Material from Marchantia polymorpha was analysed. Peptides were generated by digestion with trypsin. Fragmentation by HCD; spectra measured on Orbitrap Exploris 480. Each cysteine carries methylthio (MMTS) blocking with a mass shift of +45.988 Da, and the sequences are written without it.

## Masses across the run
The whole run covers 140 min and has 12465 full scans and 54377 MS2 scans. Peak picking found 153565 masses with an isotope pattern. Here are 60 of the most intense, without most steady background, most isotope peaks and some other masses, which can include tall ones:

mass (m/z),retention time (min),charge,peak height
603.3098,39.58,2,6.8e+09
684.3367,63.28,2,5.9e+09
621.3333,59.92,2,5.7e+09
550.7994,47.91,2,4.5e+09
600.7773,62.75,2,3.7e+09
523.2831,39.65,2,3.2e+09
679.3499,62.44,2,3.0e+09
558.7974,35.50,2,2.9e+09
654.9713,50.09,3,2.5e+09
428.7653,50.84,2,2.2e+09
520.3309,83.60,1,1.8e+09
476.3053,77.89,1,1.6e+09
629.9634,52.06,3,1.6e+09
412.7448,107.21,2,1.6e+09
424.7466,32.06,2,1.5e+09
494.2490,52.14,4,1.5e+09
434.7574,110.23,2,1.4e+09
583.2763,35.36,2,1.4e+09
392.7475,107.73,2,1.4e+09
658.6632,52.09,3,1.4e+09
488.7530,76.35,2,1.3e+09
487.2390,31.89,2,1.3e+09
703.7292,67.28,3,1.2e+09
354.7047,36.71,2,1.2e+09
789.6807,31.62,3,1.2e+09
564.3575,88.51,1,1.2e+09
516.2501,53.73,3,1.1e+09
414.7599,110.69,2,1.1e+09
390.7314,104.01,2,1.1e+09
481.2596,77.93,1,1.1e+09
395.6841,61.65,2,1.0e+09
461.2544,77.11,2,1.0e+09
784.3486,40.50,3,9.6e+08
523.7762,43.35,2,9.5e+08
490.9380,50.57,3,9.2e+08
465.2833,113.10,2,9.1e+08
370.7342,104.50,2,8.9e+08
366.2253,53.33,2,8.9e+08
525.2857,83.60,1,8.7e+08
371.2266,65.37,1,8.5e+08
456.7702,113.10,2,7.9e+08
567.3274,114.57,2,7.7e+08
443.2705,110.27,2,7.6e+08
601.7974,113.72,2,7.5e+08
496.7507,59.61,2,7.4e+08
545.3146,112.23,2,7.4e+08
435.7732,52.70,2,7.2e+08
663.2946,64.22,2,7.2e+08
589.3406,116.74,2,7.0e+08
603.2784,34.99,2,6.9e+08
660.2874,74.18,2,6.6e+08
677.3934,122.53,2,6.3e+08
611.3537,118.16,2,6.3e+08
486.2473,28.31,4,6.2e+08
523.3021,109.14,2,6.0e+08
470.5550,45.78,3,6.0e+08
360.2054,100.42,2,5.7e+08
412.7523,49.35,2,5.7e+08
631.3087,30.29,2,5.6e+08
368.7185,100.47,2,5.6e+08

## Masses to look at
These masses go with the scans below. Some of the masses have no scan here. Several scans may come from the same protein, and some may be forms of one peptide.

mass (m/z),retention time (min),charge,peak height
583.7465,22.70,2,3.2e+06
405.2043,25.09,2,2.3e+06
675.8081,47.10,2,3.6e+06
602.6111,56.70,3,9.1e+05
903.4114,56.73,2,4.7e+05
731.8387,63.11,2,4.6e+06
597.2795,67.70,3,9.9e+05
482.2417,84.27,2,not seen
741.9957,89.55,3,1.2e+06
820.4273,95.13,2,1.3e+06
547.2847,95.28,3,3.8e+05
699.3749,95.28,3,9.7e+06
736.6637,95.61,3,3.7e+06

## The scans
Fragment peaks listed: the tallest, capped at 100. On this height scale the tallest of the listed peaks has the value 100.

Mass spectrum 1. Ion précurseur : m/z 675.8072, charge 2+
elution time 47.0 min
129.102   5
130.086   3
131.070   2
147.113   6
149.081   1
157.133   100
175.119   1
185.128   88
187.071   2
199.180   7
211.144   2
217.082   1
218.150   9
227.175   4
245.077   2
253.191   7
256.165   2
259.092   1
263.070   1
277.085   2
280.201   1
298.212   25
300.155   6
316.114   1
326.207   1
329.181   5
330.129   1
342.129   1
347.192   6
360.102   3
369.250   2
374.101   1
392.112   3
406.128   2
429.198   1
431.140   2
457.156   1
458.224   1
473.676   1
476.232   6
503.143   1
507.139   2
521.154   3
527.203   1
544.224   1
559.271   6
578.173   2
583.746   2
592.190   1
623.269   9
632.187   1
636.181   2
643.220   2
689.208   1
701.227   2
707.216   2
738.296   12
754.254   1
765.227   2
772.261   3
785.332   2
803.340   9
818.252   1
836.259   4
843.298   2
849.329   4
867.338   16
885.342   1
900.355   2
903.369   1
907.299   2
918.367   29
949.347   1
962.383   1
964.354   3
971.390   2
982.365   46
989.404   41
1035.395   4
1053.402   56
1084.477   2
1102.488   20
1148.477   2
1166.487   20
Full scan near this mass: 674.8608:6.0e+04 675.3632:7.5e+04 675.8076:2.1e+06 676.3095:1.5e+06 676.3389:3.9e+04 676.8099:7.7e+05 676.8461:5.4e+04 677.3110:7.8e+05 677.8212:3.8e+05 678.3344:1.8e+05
Rank 1: ALLADEDM[Oxidation]EEAK
Match probability: 0.99
Protein: dynamin GTPase (AXG93_1838s1110, A0A176WGT2)
Fragment matches: 147.113 = y1 +K, 218.150 = y2 +A, 347.192 = y3 +E, 476.232 = y4 +E, 623.269 = y5 +M[Oxidation], 738.296 = y6 +D, 867.338 = y7 +E, 982.365 = y8 +D, 1053.402 = y9 +A, 527.203 = y9^2, 1166.487 = y10 +L, 583.746 = y10^2, 185.128 = b2 +AL, 298.212 = b3 +L, 369.250 = b4 +A, 129.102 = y1-18, 130.086 = y1-17, 329.181 = y3-18, 458.224 = y4-18, 559.271 = y5-64, 803.340 = y7-64, 849.329 = y7-18, 918.367 = y8-64, 964.354 = y8-18, 989.404 = y9-64, 1035.395 = y9-18, 1102.488 = y10-64, 1148.477 = y10-18, 280.201 = b3-18, 157.133 = a2, 187.071 = internal-AD, 199.180 = internal-LL-28, 217.082 = internal-DE-28, 227.175 = internal-LL, 245.077 = internal-DE, 259.092 = internal-EE, 263.070 = internal-DM[Oxidation], 277.085 = internal-M[Oxidation]E, 300.155 = internal-LAD, 316.114 = internal-ADE, 330.129 = internal-EEA, 360.102 = internal-DED, 374.101 = internal-EDM[Oxidation]-18, 392.112 = internal-EDM[Oxidation], 406.128 = internal-M[Oxidation]EE, 429.198 = internal-LADE, 431.140 = internal-ADED, 507.139 = internal-DEDM[Oxidation], 521.154 = internal-EDM[Oxidation]E

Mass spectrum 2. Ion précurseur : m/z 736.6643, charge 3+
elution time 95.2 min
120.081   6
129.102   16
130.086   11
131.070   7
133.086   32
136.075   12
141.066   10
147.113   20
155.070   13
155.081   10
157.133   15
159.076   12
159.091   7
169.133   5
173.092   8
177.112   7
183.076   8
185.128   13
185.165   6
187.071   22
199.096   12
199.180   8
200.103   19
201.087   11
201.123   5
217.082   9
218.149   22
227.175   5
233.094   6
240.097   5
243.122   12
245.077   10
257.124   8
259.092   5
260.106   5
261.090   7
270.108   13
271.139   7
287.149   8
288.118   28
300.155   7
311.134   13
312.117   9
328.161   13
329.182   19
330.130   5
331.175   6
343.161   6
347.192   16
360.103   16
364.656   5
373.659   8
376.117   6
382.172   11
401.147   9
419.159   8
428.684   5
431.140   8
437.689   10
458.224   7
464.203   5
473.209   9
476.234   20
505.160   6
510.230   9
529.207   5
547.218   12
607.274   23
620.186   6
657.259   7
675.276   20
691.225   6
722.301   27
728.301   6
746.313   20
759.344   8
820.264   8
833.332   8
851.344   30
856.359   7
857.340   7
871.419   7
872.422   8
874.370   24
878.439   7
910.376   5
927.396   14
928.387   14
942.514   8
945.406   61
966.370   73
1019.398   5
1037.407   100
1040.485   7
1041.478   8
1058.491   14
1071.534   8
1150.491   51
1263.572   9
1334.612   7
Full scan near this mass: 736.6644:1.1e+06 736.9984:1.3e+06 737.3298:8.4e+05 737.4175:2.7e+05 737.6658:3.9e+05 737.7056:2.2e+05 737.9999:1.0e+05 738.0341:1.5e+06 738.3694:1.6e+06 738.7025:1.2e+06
Compared with scan 1, this peptide measures about 857.37 Da heavier. Shared peaks include scan 1's y1, y2, y3 and y4.
Rank 1: ADTMQQAQALLADEDMEEAK
Match probability: 0.99
Protein: dynamin GTPase (AXG93_1838s1110, A0A176WGT2)
Fragment matches: 147.113 = y1 +K, 218.149 = y2 +A, 347.192 = y3 +E, 476.234 = y4 +E, 607.274 = y5 +M, 722.301 = y6 +D, 851.344 = y7 +E, 966.370 = y8 +D, 1037.407 = y9 +A, 1150.491 = y10 +L, 1263.572 = y11 +L, 1334.612 = y12 +A, 187.071 = b2 +AD, 288.118 = b3 +T, 419.159 = b4 +M, 547.218 = b5 +Q, 675.276 = b6 +Q, 746.313 = b7 +A, 874.370 = b8 +Q, 945.406 = b9 +A, 1058.491 = b10 +L, 129.102 = y1-18, 130.086 = y1-17, 201.123 = y2-17, 329.182 = y3-18, 458.224 = y4-18, 833.332 = y7-18, 1019.398 = y9-18, 270.108 = b3-18, 401.147 = b4-18, 529.207 = b5-18, 657.259 = b6-18, 728.301 = b7-18, 856.359 = b8-18, 857.340 = b8-17, 927.396 = b9-18, 928.387 = b9-17, 1040.485 = b10-18, 159.076 = a2, 157.133 = internal-AL-28, 173.092 = internal-EA-28, 183.076 = internal-EA-18, 185.128 = internal-AL, 199.180 = internal-LL-28, 200.103 = internal-QA, 201.087 = internal-EA, 217.082 = internal-DT, 227.175 = internal-LL, 233.094 = internal-TM, 245.077 = internal-DE, 257.124 = internal-QQ, 259.092 = internal-EE, 260.106 = internal-MQ, 261.090 = internal-ME, 271.139 = internal-AQA, 300.155 = internal-LAD, 312.117 = internal-EEA-18, 328.161 = internal-QQA, 330.130 = internal-EEA, 360.103 = internal-DED, 376.117 = internal-EDM, 431.140 = internal-ADED, 505.160 = internal-EDME

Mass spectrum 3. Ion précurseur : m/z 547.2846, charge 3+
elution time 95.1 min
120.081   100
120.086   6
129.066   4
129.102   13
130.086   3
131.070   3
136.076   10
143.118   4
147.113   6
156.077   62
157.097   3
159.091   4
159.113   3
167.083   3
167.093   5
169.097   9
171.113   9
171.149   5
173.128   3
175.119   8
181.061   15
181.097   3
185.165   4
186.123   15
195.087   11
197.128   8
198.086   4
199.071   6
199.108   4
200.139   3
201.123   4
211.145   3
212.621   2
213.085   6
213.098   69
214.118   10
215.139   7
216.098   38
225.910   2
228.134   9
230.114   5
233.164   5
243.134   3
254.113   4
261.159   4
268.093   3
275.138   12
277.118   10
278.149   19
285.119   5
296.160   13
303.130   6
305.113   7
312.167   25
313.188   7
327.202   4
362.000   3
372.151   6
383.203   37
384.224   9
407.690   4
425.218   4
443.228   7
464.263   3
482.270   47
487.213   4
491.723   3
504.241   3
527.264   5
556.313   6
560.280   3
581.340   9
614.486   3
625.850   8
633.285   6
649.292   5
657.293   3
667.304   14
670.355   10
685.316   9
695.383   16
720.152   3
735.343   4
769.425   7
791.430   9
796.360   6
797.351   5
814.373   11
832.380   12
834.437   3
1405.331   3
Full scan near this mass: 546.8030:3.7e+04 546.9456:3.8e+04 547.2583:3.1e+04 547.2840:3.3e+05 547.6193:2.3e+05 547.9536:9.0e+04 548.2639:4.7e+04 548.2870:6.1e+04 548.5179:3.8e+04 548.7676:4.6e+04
Rank 1: SQSSPPTFLNVVAVGH
Match probability: 0.99
Protein: dynamin GTPase (AXG93_1838s1110, A0A176WGT2)
Fragment matches: 156.077 = y1 +H, 213.098 = y2 +G, 312.167 = y3 +V, 383.203 = y4 +A, 482.270 = y5 +V, 581.340 = y6 +V, 695.383 = y7 +N, 625.850 = y12^2, 216.098 = b2 +SQ, 303.130 = b3 +S, 487.213 = b5 +SP, 685.316 = b7 +PT, 832.380 = b8 +F, 195.087 = y2-18, 198.086 = b2-18, 199.071 = b2-17, 285.119 = b3-18, 372.151 = b4-18, 667.304 = b7-18, 814.373 = b8-18, 275.138 = a3, 129.102 = internal-VG-28, 143.118 = internal-VA-28, 157.097 = internal-VG, 171.113 = internal-VA, 181.097 = internal-PT-18, 186.123 = internal-NV-28, 199.108 = internal-PT, 200.139 = internal-LN-28, 214.118 = internal-NV, 228.134 = internal-LN, 233.164 = internal-FL-28, 261.159 = internal-FL, 278.149 = internal-PPT-18, 296.160 = internal-PPT, 313.188 = internal-NVV, 327.202 = internal-LNV, 384.224 = internal-NVVA, 443.228 = internal-PPTF, 556.313 = internal-PPTFL, 670.355 = internal-PPTFLN, 120.081 = immonium F

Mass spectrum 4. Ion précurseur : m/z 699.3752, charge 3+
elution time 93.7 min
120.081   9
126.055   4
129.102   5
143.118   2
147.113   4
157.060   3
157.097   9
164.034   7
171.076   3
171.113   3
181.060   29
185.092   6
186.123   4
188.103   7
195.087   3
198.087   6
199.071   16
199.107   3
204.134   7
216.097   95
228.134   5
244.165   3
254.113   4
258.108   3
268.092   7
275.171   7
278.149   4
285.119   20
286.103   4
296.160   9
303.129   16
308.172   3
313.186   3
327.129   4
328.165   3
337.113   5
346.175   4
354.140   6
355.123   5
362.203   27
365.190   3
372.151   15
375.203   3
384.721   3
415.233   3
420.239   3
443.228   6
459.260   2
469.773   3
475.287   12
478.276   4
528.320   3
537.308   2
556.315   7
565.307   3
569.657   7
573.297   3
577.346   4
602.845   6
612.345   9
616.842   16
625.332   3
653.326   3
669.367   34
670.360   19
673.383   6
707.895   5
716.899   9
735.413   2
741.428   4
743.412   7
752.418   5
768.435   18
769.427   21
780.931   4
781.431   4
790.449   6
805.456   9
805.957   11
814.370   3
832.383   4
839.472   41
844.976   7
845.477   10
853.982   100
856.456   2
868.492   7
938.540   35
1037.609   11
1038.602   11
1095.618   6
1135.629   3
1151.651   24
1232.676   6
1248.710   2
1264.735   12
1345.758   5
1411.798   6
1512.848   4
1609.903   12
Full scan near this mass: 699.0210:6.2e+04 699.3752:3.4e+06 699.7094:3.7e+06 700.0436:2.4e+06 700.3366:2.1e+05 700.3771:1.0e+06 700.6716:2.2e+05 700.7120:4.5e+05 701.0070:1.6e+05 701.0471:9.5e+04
Relative to scan 3, this peptide measures about 456.27 Da heavier. The two peak together, so the shorter may have broken off the longer in the ion source. The peaks in common include that scan's b2, b3 and b8. Shifted by that mass: scan 3's y1 to 612.345 (y6 here), y2 to 669.367 (y7 here), y3 to 768.435 (y8 here), y4 to 839.472 (y9 here), y5 to 938.540 (y10 here).
Rank 1: SQSSPPTFLNVVAVGHISAGK
Match probability: 0.99
Protein: dynamin GTPase (AXG93_1838s1110, A0A176WGT2)
Fragment matches: 147.113 = y1 +K, 204.134 = y2 +G, 275.171 = y3 +A, 362.203 = y4 +S, 475.287 = y5 +I, 612.345 = y6 +H, 669.367 = y7 +G, 768.435 = y8 +V, 384.721 = y8^2, 839.472 = y9 +A, 420.239 = y9^2, 938.540 = y10 +V, 469.773 = y10^2, 1037.609 = y11 +V, 1151.651 = y12 +N, 1264.735 = y13 +L, 1411.798 = y14 +F, 1512.848 = y15 +T, 1609.903 = y16 +P, 805.456 = y16^2, 853.982 = y17^2 +P, 670.360 = y20^3 +QSS, 216.097 = b2 +SQ, 303.129 = b3 +S, 832.383 = b8, 129.102 = y1-18, 186.123 = y2-18, 844.976 = y17-18^2, 198.087 = b2-18, 199.071 = b2-17, 285.119 = b3-18, 286.103 = b3-17, 372.151 = b4-18, 814.370 = b8-18, 188.103 = a2, 143.118 = internal-VA-28, 157.097 = internal-VG, 171.113 = internal-VA, 185.092 = internal-SP, 195.087 = internal-GH, 199.107 = internal-PT, 228.134 = internal-LN, 278.149 = internal-PPT-18, 296.160 = internal-PPT, 308.172 = internal-GHI, 313.186 = internal-NVV, 328.165 = internal-PTF-18, 346.175 = internal-PTF, 365.190 = internal-AVGH, 375.203 = internal-FLN, 443.228 = internal-PPTF, 459.260 = internal-PTFL, 556.315 = internal-PPTFL, 120.081 = immonium F, 805.957 = y16^2 isotope, 845.477 = y17-18^2 isotope

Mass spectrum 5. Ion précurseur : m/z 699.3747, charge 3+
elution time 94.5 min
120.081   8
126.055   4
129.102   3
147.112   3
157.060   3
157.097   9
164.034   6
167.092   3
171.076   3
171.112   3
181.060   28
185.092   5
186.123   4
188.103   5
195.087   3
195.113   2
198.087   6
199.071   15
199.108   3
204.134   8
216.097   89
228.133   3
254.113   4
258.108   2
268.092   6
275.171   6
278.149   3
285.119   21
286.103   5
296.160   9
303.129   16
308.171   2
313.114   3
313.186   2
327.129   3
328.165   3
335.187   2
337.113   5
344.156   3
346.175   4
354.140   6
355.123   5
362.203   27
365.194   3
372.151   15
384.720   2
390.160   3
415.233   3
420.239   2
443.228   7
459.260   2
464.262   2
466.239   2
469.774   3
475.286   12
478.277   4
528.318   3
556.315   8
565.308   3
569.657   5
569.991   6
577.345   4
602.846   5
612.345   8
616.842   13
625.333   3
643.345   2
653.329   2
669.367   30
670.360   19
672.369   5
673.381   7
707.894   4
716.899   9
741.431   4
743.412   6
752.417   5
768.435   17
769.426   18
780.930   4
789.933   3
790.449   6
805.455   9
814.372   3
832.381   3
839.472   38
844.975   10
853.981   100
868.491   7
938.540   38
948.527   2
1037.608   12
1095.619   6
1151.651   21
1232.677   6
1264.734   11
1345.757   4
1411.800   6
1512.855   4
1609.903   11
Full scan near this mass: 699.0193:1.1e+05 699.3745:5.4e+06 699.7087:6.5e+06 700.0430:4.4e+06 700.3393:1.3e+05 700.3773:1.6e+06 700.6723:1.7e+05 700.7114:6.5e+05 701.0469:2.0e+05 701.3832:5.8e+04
Same precursor as scan 4. Recurring here: that scan's y12, y13, y14, y15, y16, y16^2, y17^2 and y20^3.
Rank 1: SQSSPPTFLNVVAVGHISAGK
Match probability: 0.99
Protein: dynamin GTPase (AXG93_1838s1110, A0A176WGT2)
Fragment matches: 147.112 = y1 +K, 204.134 = y2 +G, 275.171 = y3 +A, 362.203 = y4 +S, 475.286 = y5 +I, 612.345 = y6 +H, 669.367 = y7 +G, 335.187 = y7^2, 768.435 = y8 +V, 384.720 = y8^2, 839.472 = y9 +A, 420.239 = y9^2, 938.540 = y10 +V, 469.774 = y10^2, 1037.608 = y11 +V, 1151.651 = y12 +N, 1264.734 = y13 +L, 1411.800 = y14 +F, 1512.855 = y15 +T, 1609.903 = y16 +P, 805.455 = y16^2, 853.981 = y17^2 +P, 670.360 = y20^3 +QSS, 216.097 = b2 +SQ, 303.129 = b3 +S, 390.160 = b4 +S, 832.381 = b8, 129.102 = y1-18, 186.123 = y2-18, 844.975 = y17-18^2, 198.087 = b2-18, 199.071 = b2-17, 285.119 = b3-18, 286.103 = b3-17, 372.151 = b4-18, 814.372 = b8-18, 188.103 = a2, 157.097 = internal-VG, 167.092 = internal-GH-28, 171.112 = internal-VA, 185.092 = internal-SP, 195.087 = internal-GH, 195.113 = internal-PP, 199.108 = internal-PT, 228.133 = internal-LN, 278.149 = internal-PPT-18, 296.160 = internal-PPT, 308.171 = internal-GHI, 313.186 = internal-NVV, 328.165 = internal-PTF-18, 346.175 = internal-PTF, 365.194 = internal-AVGH, 443.228 = internal-PPTF, 459.260 = internal-PTFL, 556.315 = internal-PPTFL, 672.369 = internal-PTFLNV, 120.081 = immonium F

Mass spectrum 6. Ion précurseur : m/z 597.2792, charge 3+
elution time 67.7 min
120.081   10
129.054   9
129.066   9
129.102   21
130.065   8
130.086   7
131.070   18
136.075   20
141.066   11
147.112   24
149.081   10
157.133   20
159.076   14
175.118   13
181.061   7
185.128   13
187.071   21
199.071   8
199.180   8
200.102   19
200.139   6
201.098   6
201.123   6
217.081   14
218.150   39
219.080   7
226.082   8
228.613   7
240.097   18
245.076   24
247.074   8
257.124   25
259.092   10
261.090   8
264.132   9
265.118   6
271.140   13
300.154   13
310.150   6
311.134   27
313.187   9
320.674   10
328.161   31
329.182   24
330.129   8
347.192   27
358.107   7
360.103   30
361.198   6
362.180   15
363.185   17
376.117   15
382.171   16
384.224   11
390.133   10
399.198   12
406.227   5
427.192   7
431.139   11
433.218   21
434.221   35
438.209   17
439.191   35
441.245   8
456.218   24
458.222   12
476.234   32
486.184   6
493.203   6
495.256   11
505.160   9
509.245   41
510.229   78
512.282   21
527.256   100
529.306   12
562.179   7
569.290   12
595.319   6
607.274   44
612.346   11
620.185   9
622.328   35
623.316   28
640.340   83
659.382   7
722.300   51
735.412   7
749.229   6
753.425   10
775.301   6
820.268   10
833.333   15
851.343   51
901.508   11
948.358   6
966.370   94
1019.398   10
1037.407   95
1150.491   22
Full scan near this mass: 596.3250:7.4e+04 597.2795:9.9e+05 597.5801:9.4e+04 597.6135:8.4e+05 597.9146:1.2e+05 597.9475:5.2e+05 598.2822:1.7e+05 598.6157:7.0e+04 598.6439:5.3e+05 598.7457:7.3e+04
Relative to scan 2, the neutral mass is about 418.16 Da lighter. Recurring here: that scan's y3, y4, y5, y6, y7, y8, y9 and y10. Shifted by that mass: scan 2's b6 to 257.124 (b2 here), b7 to 328.161 (b3 here), b8 to 456.218 (b4 here), b9 to 527.256 (b5 here), b10 to 640.340 (b6 here).
Rank 1: QQAQALLADEDMEEAK
Match probability: 0.99
Protein: dynamin GTPase (AXG93_1838s1110, A0A176WGT2)
Fragment matches: 147.112 = y1 +K, 218.150 = y2 +A, 347.192 = y3 +E, 476.234 = y4 +E, 607.274 = y5 +M, 722.300 = y6 +D, 851.343 = y7 +E, 966.370 = y8 +D, 1037.407 = y9 +A, 1150.491 = y10 +L, 257.124 = b2 +QQ, 328.161 = b3 +A, 456.218 = b4 +Q, 527.256 = b5 +A, 640.340 = b6 +L, 753.425 = b7 +L, 129.102 = y1-18, 130.086 = y1-17, 200.139 = y2-18, 201.123 = y2-17, 329.182 = y3-18, 458.222 = y4-18, 833.333 = y7-18, 948.358 = y8-18, 1019.398 = y9-18, 240.097 = b2-17, 310.150 = b3-18, 311.134 = b3-17, 438.209 = b4-18, 439.191 = b4-17, 509.245 = b5-18, 510.229 = b5-17, 622.328 = b6-18, 623.316 = b6-17, 735.412 = b7-18, 612.346 = a6, 157.133 = internal-AL-28, 159.076 = internal-AD-28, 185.128 = internal-AL, 187.071 = internal-AD, 200.102 = internal-QA, 217.081 = internal-DE-28, 219.080 = internal-DM-28, 245.076 = internal-DE, 247.074 = internal-DM, 259.092 = internal-EE, 261.090 = internal-ME, 271.140 = internal-AQA, 300.154 = internal-LAD, 313.187 = internal-QAL, 330.129 = internal-EEA, 358.107 = internal-EDM-18, 360.103 = internal-DED, 376.117 = internal-EDM, 384.224 = internal-AQAL, 390.133 = internal-MEE, 399.198 = internal-QAQA, 431.139 = internal-ADED, 505.160 = internal-EDME

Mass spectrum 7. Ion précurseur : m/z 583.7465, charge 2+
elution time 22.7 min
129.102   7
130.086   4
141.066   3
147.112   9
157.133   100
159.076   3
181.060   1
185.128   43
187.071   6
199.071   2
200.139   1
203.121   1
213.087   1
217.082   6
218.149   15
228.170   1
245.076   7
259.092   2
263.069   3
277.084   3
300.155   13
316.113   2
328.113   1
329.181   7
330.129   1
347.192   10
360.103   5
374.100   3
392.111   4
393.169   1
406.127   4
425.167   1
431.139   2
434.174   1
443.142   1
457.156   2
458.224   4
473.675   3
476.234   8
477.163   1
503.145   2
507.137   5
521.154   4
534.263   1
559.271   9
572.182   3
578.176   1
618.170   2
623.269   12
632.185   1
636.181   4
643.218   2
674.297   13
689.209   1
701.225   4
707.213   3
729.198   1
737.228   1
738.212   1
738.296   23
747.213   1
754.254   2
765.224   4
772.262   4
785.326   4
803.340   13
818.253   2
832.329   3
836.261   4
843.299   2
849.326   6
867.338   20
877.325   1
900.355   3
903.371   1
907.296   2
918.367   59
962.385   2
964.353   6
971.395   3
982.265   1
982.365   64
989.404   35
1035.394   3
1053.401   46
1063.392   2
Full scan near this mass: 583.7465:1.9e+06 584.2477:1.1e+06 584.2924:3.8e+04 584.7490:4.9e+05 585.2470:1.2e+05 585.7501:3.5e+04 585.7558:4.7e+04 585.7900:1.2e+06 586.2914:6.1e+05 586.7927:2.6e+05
Compared with scan 1, the neutral mass is about 184.12 Da lighter. Shared peaks include scan 1's y2, y3, y4, y5, y6, y7, y8 and y9. Shifted by that mass: that scan's b4 to 185.128 (b2 here).
Rank 1: LADEDM[Oxidation]EEAK
Match probability: 0.99
Protein: dynamin GTPase (AXG93_1838s1110, A0A176WGT2)
Fragment matches: 147.112 = y1 +K, 218.149 = y2 +A, 347.192 = y3 +E, 476.234 = y4 +E, 623.269 = y5 +M[Oxidation], 738.296 = y6 +D, 867.338 = y7 +E, 434.174 = y7^2, 982.365 = y8 +D, 1053.401 = y9 +A, 185.128 = b2 +LA, 300.155 = b3 +D, 129.102 = y1-18, 130.086 = y1-17, 200.139 = y2-18, 329.181 = y3-18, 458.224 = y4-18, 559.271 = y5-64, 674.297 = y6-64, 803.340 = y7-64, 849.326 = y7-18, 425.167 = y7-18^2, 918.367 = y8-64, 964.353 = y8-18, 989.404 = y9-64, 1035.394 = y9-18, 157.133 = a2, 159.076 = internal-AD-28, 187.071 = internal-AD, 217.082 = internal-DE-28, 245.076 = internal-DE, 259.092 = internal-EE, 263.069 = internal-DM[Oxidation], 277.084 = internal-M[Oxidation]E, 316.113 = internal-ADE, 330.129 = internal-EEA, 360.103 = internal-DED, 374.100 = internal-EDM[Oxidation]-18, 392.111 = internal-EDM[Oxidation], 406.127 = internal-M[Oxidation]EE, 431.139 = internal-ADED, 477.163 = internal-M[Oxidation]EEA, 507.137 = internal-DEDM[Oxidation], 521.154 = internal-EDM[Oxidation]E

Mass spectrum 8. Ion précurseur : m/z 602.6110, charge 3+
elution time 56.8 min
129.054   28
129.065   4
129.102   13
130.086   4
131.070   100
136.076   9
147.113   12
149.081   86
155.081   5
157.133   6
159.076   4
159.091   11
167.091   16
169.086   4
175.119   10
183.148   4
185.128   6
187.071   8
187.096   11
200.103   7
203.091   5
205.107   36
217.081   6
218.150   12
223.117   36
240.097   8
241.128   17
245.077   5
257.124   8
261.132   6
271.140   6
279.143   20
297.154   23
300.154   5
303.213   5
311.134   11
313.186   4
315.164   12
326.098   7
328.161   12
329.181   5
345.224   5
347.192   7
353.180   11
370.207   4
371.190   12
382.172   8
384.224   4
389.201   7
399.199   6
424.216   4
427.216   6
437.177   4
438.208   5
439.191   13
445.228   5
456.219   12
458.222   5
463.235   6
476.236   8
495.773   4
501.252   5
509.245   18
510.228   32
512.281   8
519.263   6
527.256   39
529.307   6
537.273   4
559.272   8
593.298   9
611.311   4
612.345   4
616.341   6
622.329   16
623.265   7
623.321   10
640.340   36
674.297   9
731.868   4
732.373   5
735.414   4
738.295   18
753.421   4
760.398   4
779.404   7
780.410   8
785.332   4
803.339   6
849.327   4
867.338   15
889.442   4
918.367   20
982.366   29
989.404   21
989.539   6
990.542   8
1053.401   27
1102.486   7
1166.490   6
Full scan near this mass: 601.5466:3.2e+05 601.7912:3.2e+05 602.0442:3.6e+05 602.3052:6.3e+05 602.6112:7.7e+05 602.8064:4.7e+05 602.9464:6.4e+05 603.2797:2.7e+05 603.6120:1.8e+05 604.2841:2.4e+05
Relative to scan 6, the neutral mass is about 16.00 Da heavier. Shared peaks include scan 6's b4, b5, b6, b7, y1, y2, y3 and y4. Moved by the same mass: that scan's y5 to 623.265, y6 to 738.295, y7 to 867.338, y8 to 982.366, y9 to 1053.401.
Rank 1: QQAQALLADEDM[Oxidation]EEAK
Match probability: 0.99
Protein: dynamin GTPase (AXG93_1838s1110, A0A176WGT2)
Fragment matches: 147.113 = y1 +K, 218.150 = y2 +A, 347.192 = y3 +E, 476.236 = y4 +E, 623.265 = y5 +M[Oxidation], 738.295 = y6 +D, 867.338 = y7 +E, 982.366 = y8 +D, 1053.401 = y9 +A, 1166.490 = y10 +L, 257.124 = b2 +QQ, 328.161 = b3 +A, 456.219 = b4 +Q, 527.256 = b5 +A, 640.340 = b6 +L, 753.421 = b7 +L, 129.102 = y1-18, 130.086 = y1-17, 329.181 = y3-18, 458.222 = y4-18, 559.272 = y5-64, 674.297 = y6-64, 803.339 = y7-64, 849.327 = y7-18, 918.367 = y8-64, 989.404 = y9-64, 1102.486 = y10-64, 240.097 = b2-17, 311.134 = b3-17, 438.208 = b4-18, 439.191 = b4-17, 509.245 = b5-18, 510.228 = b5-17, 622.329 = b6-18, 735.414 = b7-18, 612.345 = a6, 271.140 = internal-AQA, 300.154 = internal-LAD, 313.186 = internal-QAL, 384.224 = internal-AQAL, 399.199 = internal-QAQA

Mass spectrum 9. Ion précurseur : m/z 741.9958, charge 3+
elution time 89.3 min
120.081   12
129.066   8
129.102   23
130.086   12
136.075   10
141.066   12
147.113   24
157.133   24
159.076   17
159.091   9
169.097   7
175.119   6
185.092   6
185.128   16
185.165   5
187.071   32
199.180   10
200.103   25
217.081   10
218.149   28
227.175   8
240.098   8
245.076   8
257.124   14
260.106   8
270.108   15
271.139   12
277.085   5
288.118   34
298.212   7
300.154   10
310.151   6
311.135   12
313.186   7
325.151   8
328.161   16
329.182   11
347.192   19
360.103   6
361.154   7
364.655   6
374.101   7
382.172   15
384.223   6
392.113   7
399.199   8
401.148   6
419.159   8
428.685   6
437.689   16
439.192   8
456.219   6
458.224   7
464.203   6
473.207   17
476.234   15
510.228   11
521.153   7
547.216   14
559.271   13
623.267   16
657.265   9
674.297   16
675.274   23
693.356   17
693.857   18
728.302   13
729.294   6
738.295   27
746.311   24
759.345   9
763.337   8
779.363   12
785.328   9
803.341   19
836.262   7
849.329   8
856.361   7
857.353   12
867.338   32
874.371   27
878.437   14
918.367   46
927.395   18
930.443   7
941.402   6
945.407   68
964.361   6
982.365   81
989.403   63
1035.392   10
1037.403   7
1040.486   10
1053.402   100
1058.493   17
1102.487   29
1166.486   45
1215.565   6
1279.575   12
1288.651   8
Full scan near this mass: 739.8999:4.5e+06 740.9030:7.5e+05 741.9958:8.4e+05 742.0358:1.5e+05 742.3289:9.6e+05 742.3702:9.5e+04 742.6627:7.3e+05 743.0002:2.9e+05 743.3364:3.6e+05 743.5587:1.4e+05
Relative to scan 2, the neutral mass is about 15.99 Da heavier. Recurring here: that scan's b7, b8, b9, b10, y1, y2, y3 and y4. Moved by the same mass: scan 2's y5 to 623.267, y6 to 738.295, y7 to 867.338, y8 to 982.365, y9 to 1053.402.
Rank 1: ADTMQQAQALLADEDM[Oxidation]EEAK
Match probability: 0.99
Protein: dynamin GTPase (AXG93_1838s1110, A0A176WGT2)
Fragment matches: 147.113 = y1 +K, 218.149 = y2 +A, 347.192 = y3 +E, 476.234 = y4 +E, 623.267 = y5 +M[Oxidation], 738.295 = y6 +D, 867.338 = y7 +E, 982.365 = y8 +D, 1053.402 = y9 +A, 1166.486 = y10 +L, 1279.575 = y11 +L, 187.071 = b2 +AD, 288.118 = b3 +T, 419.159 = b4 +M, 547.216 = b5 +Q, 675.274 = b6 +Q, 746.311 = b7 +A, 874.371 = b8 +Q, 945.407 = b9 +A, 1058.493 = b10 +L, 129.102 = y1-18, 130.086 = y1-17, 329.182 = y3-18, 458.224 = y4-18, 559.271 = y5-64, 674.297 = y6-64, 803.341 = y7-64, 849.329 = y7-18, 918.367 = y8-64, 964.361 = y8-18, 989.403 = y9-64, 1035.392 = y9-18, 1102.487 = y10-64, 1215.565 = y11-64, 270.108 = b3-18, 401.148 = b4-18, 657.265 = b6-18, 728.302 = b7-18, 856.361 = b8-18, 927.395 = b9-18, 1040.486 = b10-18, 159.076 = a2, 157.133 = internal-AL-28, 185.128 = internal-AL, 199.180 = internal-LL-28, 200.103 = internal-QA, 217.081 = internal-DT, 227.175 = internal-LL, 245.076 = internal-DE, 257.124 = internal-QQ, 260.106 = internal-MQ, 271.139 = internal-AQA, 277.085 = internal-M[Oxidation]E, 298.212 = internal-ALL, 300.154 = internal-LAD, 313.186 = internal-QAL, 328.161 = internal-QQA, 360.103 = internal-DED, 361.154 = internal-TMQ, 374.101 = internal-EDM[Oxidation]-18, 384.223 = internal-AQAL, 392.113 = internal-EDM[Oxidation], 399.199 = internal-QAQA, 456.219 = internal-QQAQ, 521.153 = internal-EDM[Oxidation]E

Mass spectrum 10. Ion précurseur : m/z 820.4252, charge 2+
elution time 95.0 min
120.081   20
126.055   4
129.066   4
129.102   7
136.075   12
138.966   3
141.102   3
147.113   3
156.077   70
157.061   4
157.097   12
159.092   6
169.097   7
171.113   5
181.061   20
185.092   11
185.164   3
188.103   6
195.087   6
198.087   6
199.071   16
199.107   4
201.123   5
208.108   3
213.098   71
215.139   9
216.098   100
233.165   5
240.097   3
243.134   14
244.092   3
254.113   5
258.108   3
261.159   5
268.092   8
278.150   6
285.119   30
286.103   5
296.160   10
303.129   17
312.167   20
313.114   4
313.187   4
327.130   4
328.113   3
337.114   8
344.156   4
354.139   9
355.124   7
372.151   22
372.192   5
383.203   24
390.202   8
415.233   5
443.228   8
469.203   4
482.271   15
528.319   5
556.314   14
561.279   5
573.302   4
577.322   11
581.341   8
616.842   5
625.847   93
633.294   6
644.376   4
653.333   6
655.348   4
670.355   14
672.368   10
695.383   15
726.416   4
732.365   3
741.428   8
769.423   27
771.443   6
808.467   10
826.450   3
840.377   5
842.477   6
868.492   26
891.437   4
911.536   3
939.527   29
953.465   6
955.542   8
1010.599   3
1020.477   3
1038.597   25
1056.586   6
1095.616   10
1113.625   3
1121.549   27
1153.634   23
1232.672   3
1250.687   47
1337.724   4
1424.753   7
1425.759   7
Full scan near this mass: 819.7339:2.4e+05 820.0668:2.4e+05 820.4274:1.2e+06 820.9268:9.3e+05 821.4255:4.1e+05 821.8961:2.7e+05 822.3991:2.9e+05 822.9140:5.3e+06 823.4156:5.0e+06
The same neutral mass as scan 3, in a different charge state and at about the same time. The peaks in common include that scan's y1, y2, y3, y4, y5, y6, y7 and y12^2.
Rank 1: SQSSPPTFLNVVAVGH
Match probability: 0.99
Protein: dynamin GTPase (AXG93_1838s1110, A0A176WGT2)
Fragment matches: 156.077 = y1 +H, 213.098 = y2 +G, 312.167 = y3 +V, 383.203 = y4 +A, 482.271 = y5 +V, 581.341 = y6 +V, 695.383 = y7 +N, 808.467 = y8 +L, 955.542 = y9 +F, 1056.586 = y10 +T, 1153.634 = y11 +P, 577.322 = y11^2, 1250.687 = y12 +P, 625.847 = y12^2, 1337.724 = y13 +S, 1424.753 = y14 +S, 216.098 = b2 +SQ, 303.129 = b3 +S, 195.087 = y2-18, 1232.672 = y12-18, 616.842 = y12-18^2, 198.087 = b2-18, 199.071 = b2-17, 285.119 = b3-18, 286.103 = b3-17, 372.151 = b4-18, 469.203 = b5-18, 188.103 = a2, 129.102 = internal-VG-28, 157.097 = internal-VG, 171.113 = internal-VA, 185.092 = internal-SP, 199.107 = internal-PT, 233.165 = internal-FL-28, 261.159 = internal-FL, 278.150 = internal-PPT-18, 296.160 = internal-PPT, 313.187 = internal-NVV, 443.228 = internal-PPTF, 556.314 = internal-PPTFL, 573.302 = internal-PTFLN, 670.355 = internal-PPTFLN, 672.368 = internal-PTFLNV, 120.081 = immonium F, 1425.759 = y14 isotope

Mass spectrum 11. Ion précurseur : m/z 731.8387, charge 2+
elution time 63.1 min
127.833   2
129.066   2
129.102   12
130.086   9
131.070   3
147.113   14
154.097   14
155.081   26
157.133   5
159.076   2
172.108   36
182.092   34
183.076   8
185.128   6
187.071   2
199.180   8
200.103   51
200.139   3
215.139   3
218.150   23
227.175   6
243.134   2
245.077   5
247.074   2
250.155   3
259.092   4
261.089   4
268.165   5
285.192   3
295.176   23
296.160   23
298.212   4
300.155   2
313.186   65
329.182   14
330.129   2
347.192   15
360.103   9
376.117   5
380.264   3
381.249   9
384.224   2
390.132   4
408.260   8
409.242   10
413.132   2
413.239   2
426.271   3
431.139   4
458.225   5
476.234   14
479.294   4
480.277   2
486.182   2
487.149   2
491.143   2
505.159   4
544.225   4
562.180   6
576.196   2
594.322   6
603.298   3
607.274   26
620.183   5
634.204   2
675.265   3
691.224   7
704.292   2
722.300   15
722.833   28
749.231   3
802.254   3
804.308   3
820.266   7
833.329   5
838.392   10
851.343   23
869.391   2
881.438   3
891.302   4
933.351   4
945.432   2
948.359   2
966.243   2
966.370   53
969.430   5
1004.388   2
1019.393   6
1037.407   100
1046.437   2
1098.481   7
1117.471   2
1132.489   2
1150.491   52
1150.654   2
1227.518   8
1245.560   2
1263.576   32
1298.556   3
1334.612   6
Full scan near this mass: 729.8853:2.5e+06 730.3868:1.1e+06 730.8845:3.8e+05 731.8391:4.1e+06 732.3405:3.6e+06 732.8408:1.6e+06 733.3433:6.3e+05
Relative to scan 6, this peptide measures about 327.15 Da lighter. Recurring here: that scan's y3, y4, y5, y6, y7, y8, y9 and y10. Shifted by that mass: that scan's b5 to 200.103 (b2 here), b6 to 313.186 (b3 here), b7 to 426.271 (b4 here).
Rank 1: QALLADEDMEEAK
Match probability: 0.99
Protein: dynamin GTPase (AXG93_1838s1110, A0A176WGT2)
Fragment matches: 147.113 = y1 +K, 218.150 = y2 +A, 347.192 = y3 +E, 476.234 = y4 +E, 607.274 = y5 +M, 722.300 = y6 +D, 851.343 = y7 +E, 966.370 = y8 +D, 1037.407 = y9 +A, 1150.491 = y10 +L, 1263.576 = y11 +L, 1334.612 = y12 +A, 200.103 = b2 +QA, 313.186 = b3 +L, 426.271 = b4 +L, 129.102 = y1-18, 130.086 = y1-17, 200.139 = y2-18, 329.182 = y3-18, 458.225 = y4-18, 704.292 = y6-18, 833.329 = y7-18, 948.359 = y8-18, 1019.393 = y9-18, 1132.489 = y10-18, 1245.560 = y11-18, 182.092 = b2-18, 183.076 = b2-17, 295.176 = b3-18, 296.160 = b3-17, 408.260 = b4-18, 409.242 = b4-17, 479.294 = b5-18, 480.277 = b5-17, 594.322 = b6-18, 838.392 = b8-18, 969.430 = b9-18, 1098.481 = b10-18, 1227.518 = b11-18, 1298.556 = b12-18, 172.108 = a2, 285.192 = a3, 722.833 = p-18^2, 157.133 = internal-AL-28, 159.076 = internal-AD-28, 185.128 = internal-AL, 187.071 = internal-AD, 199.180 = internal-LL-28, 227.175 = internal-LL, 245.077 = internal-DE, 247.074 = internal-DM, 259.092 = internal-EE, 261.089 = internal-ME, 298.212 = internal-ALL, 300.155 = internal-LAD, 330.129 = internal-EEA, 360.103 = internal-DED, 376.117 = internal-EDM, 390.132 = internal-MEE, 413.239 = internal-LLAD, 431.139 = internal-ADED, 491.143 = internal-DEDM, 505.159 = internal-EDME

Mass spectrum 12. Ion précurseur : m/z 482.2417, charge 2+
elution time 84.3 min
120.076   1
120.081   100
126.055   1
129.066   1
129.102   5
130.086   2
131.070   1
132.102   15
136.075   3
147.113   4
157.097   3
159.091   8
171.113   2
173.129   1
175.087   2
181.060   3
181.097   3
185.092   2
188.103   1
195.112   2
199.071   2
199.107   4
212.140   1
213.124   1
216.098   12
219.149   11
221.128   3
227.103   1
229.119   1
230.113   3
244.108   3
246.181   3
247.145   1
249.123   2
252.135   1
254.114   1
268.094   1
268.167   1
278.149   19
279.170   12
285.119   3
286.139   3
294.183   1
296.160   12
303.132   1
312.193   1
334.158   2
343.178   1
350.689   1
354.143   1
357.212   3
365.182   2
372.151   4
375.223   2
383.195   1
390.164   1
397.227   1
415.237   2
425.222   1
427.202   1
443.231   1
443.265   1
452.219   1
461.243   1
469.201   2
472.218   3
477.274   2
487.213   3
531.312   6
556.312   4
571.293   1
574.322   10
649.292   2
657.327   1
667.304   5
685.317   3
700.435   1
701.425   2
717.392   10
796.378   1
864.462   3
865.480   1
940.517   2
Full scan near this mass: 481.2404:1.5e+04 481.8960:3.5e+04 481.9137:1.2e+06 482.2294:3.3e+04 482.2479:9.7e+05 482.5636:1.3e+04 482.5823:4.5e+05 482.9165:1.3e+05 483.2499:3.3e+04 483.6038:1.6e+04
Against scan 3, the neutral mass is about 676.36 Da lighter. The peaks in common include that scan's b2, b3, b5 and b7.
Rank 1: SQSSPPTFL
Match probability: 0.99
Protein: dynamin GTPase (AXG93_1838s1110, A0A176WGT2)
Fragment matches: 132.102 = y1 +L, 279.170 = y2 +F, 477.274 = y4 +PT, 574.322 = y5 +P, 216.098 = b2 +SQ, 303.132 = b3 +S, 390.164 = b4 +S, 487.213 = b5 +P, 685.317 = b7 +PT, 556.312 = y5-18, 199.071 = b2-17, 285.119 = b3-18, 372.151 = b4-18, 469.201 = b5-18, 667.304 = b7-18, 188.103 = a2, 157.097 = internal-SP-28, 171.113 = internal-PT-28, 181.097 = internal-PT-18, 185.092 = internal-SP, 195.112 = internal-PP, 199.107 = internal-PT, 221.128 = internal-TF-28, 249.123 = internal-TF, 278.149 = internal-PPT-18, 296.160 = internal-PPT, 383.195 = internal-SPPT, 443.231 = internal-PPTF, 120.081 = immonium F

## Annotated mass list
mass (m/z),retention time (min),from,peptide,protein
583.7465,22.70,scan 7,LADEDM[Oxidation]EEAK,dynamin GTPase (A0A176WGT2)
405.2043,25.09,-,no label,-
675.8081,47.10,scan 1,ALLADEDM[Oxidation]EEAK,dynamin GTPase (A0A176WGT2)
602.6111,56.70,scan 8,QQAQALLADEDM[Oxidation]EEAK,dynamin GTPase (A0A176WGT2)
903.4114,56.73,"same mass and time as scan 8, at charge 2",QQAQALLADEDM[Oxidation]EEAK,dynamin GTPase (A0A176WGT2)
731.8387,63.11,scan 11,QALLADEDMEEAK,dynamin GTPase (A0A176WGT2)
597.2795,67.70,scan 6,QQAQALLADEDMEEAK,dynamin GTPase (A0A176WGT2)
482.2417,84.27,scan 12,SQSSPPTFL,dynamin GTPase (A0A176WGT2)
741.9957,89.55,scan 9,ADTMQQAQALLADEDM[Oxidation]EEAK,dynamin GTPase (A0A176WGT2)
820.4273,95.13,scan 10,SQSSPPTFLNVVAVGH,dynamin GTPase (A0A176WGT2)
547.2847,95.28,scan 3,SQSSPPTFLNVVAVGH,dynamin GTPase (A0A176WGT2)
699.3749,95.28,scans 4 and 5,SQSSPPTFLNVVAVGHISAGK,dynamin GTPase (A0A176WGT2)
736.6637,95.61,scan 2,ADTMQQAQALLADEDMEEAK,dynamin GTPase (A0A176WGT2)

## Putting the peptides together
- Scans 1, 2, 3, 4, 5, 6, 7, 8, 9, 10, 11 and 12: 8 peptides of dynamin GTPase (AXG93_1838s1110, A0A176WGT2). These scans cover residues 8-48 of its 955 residues.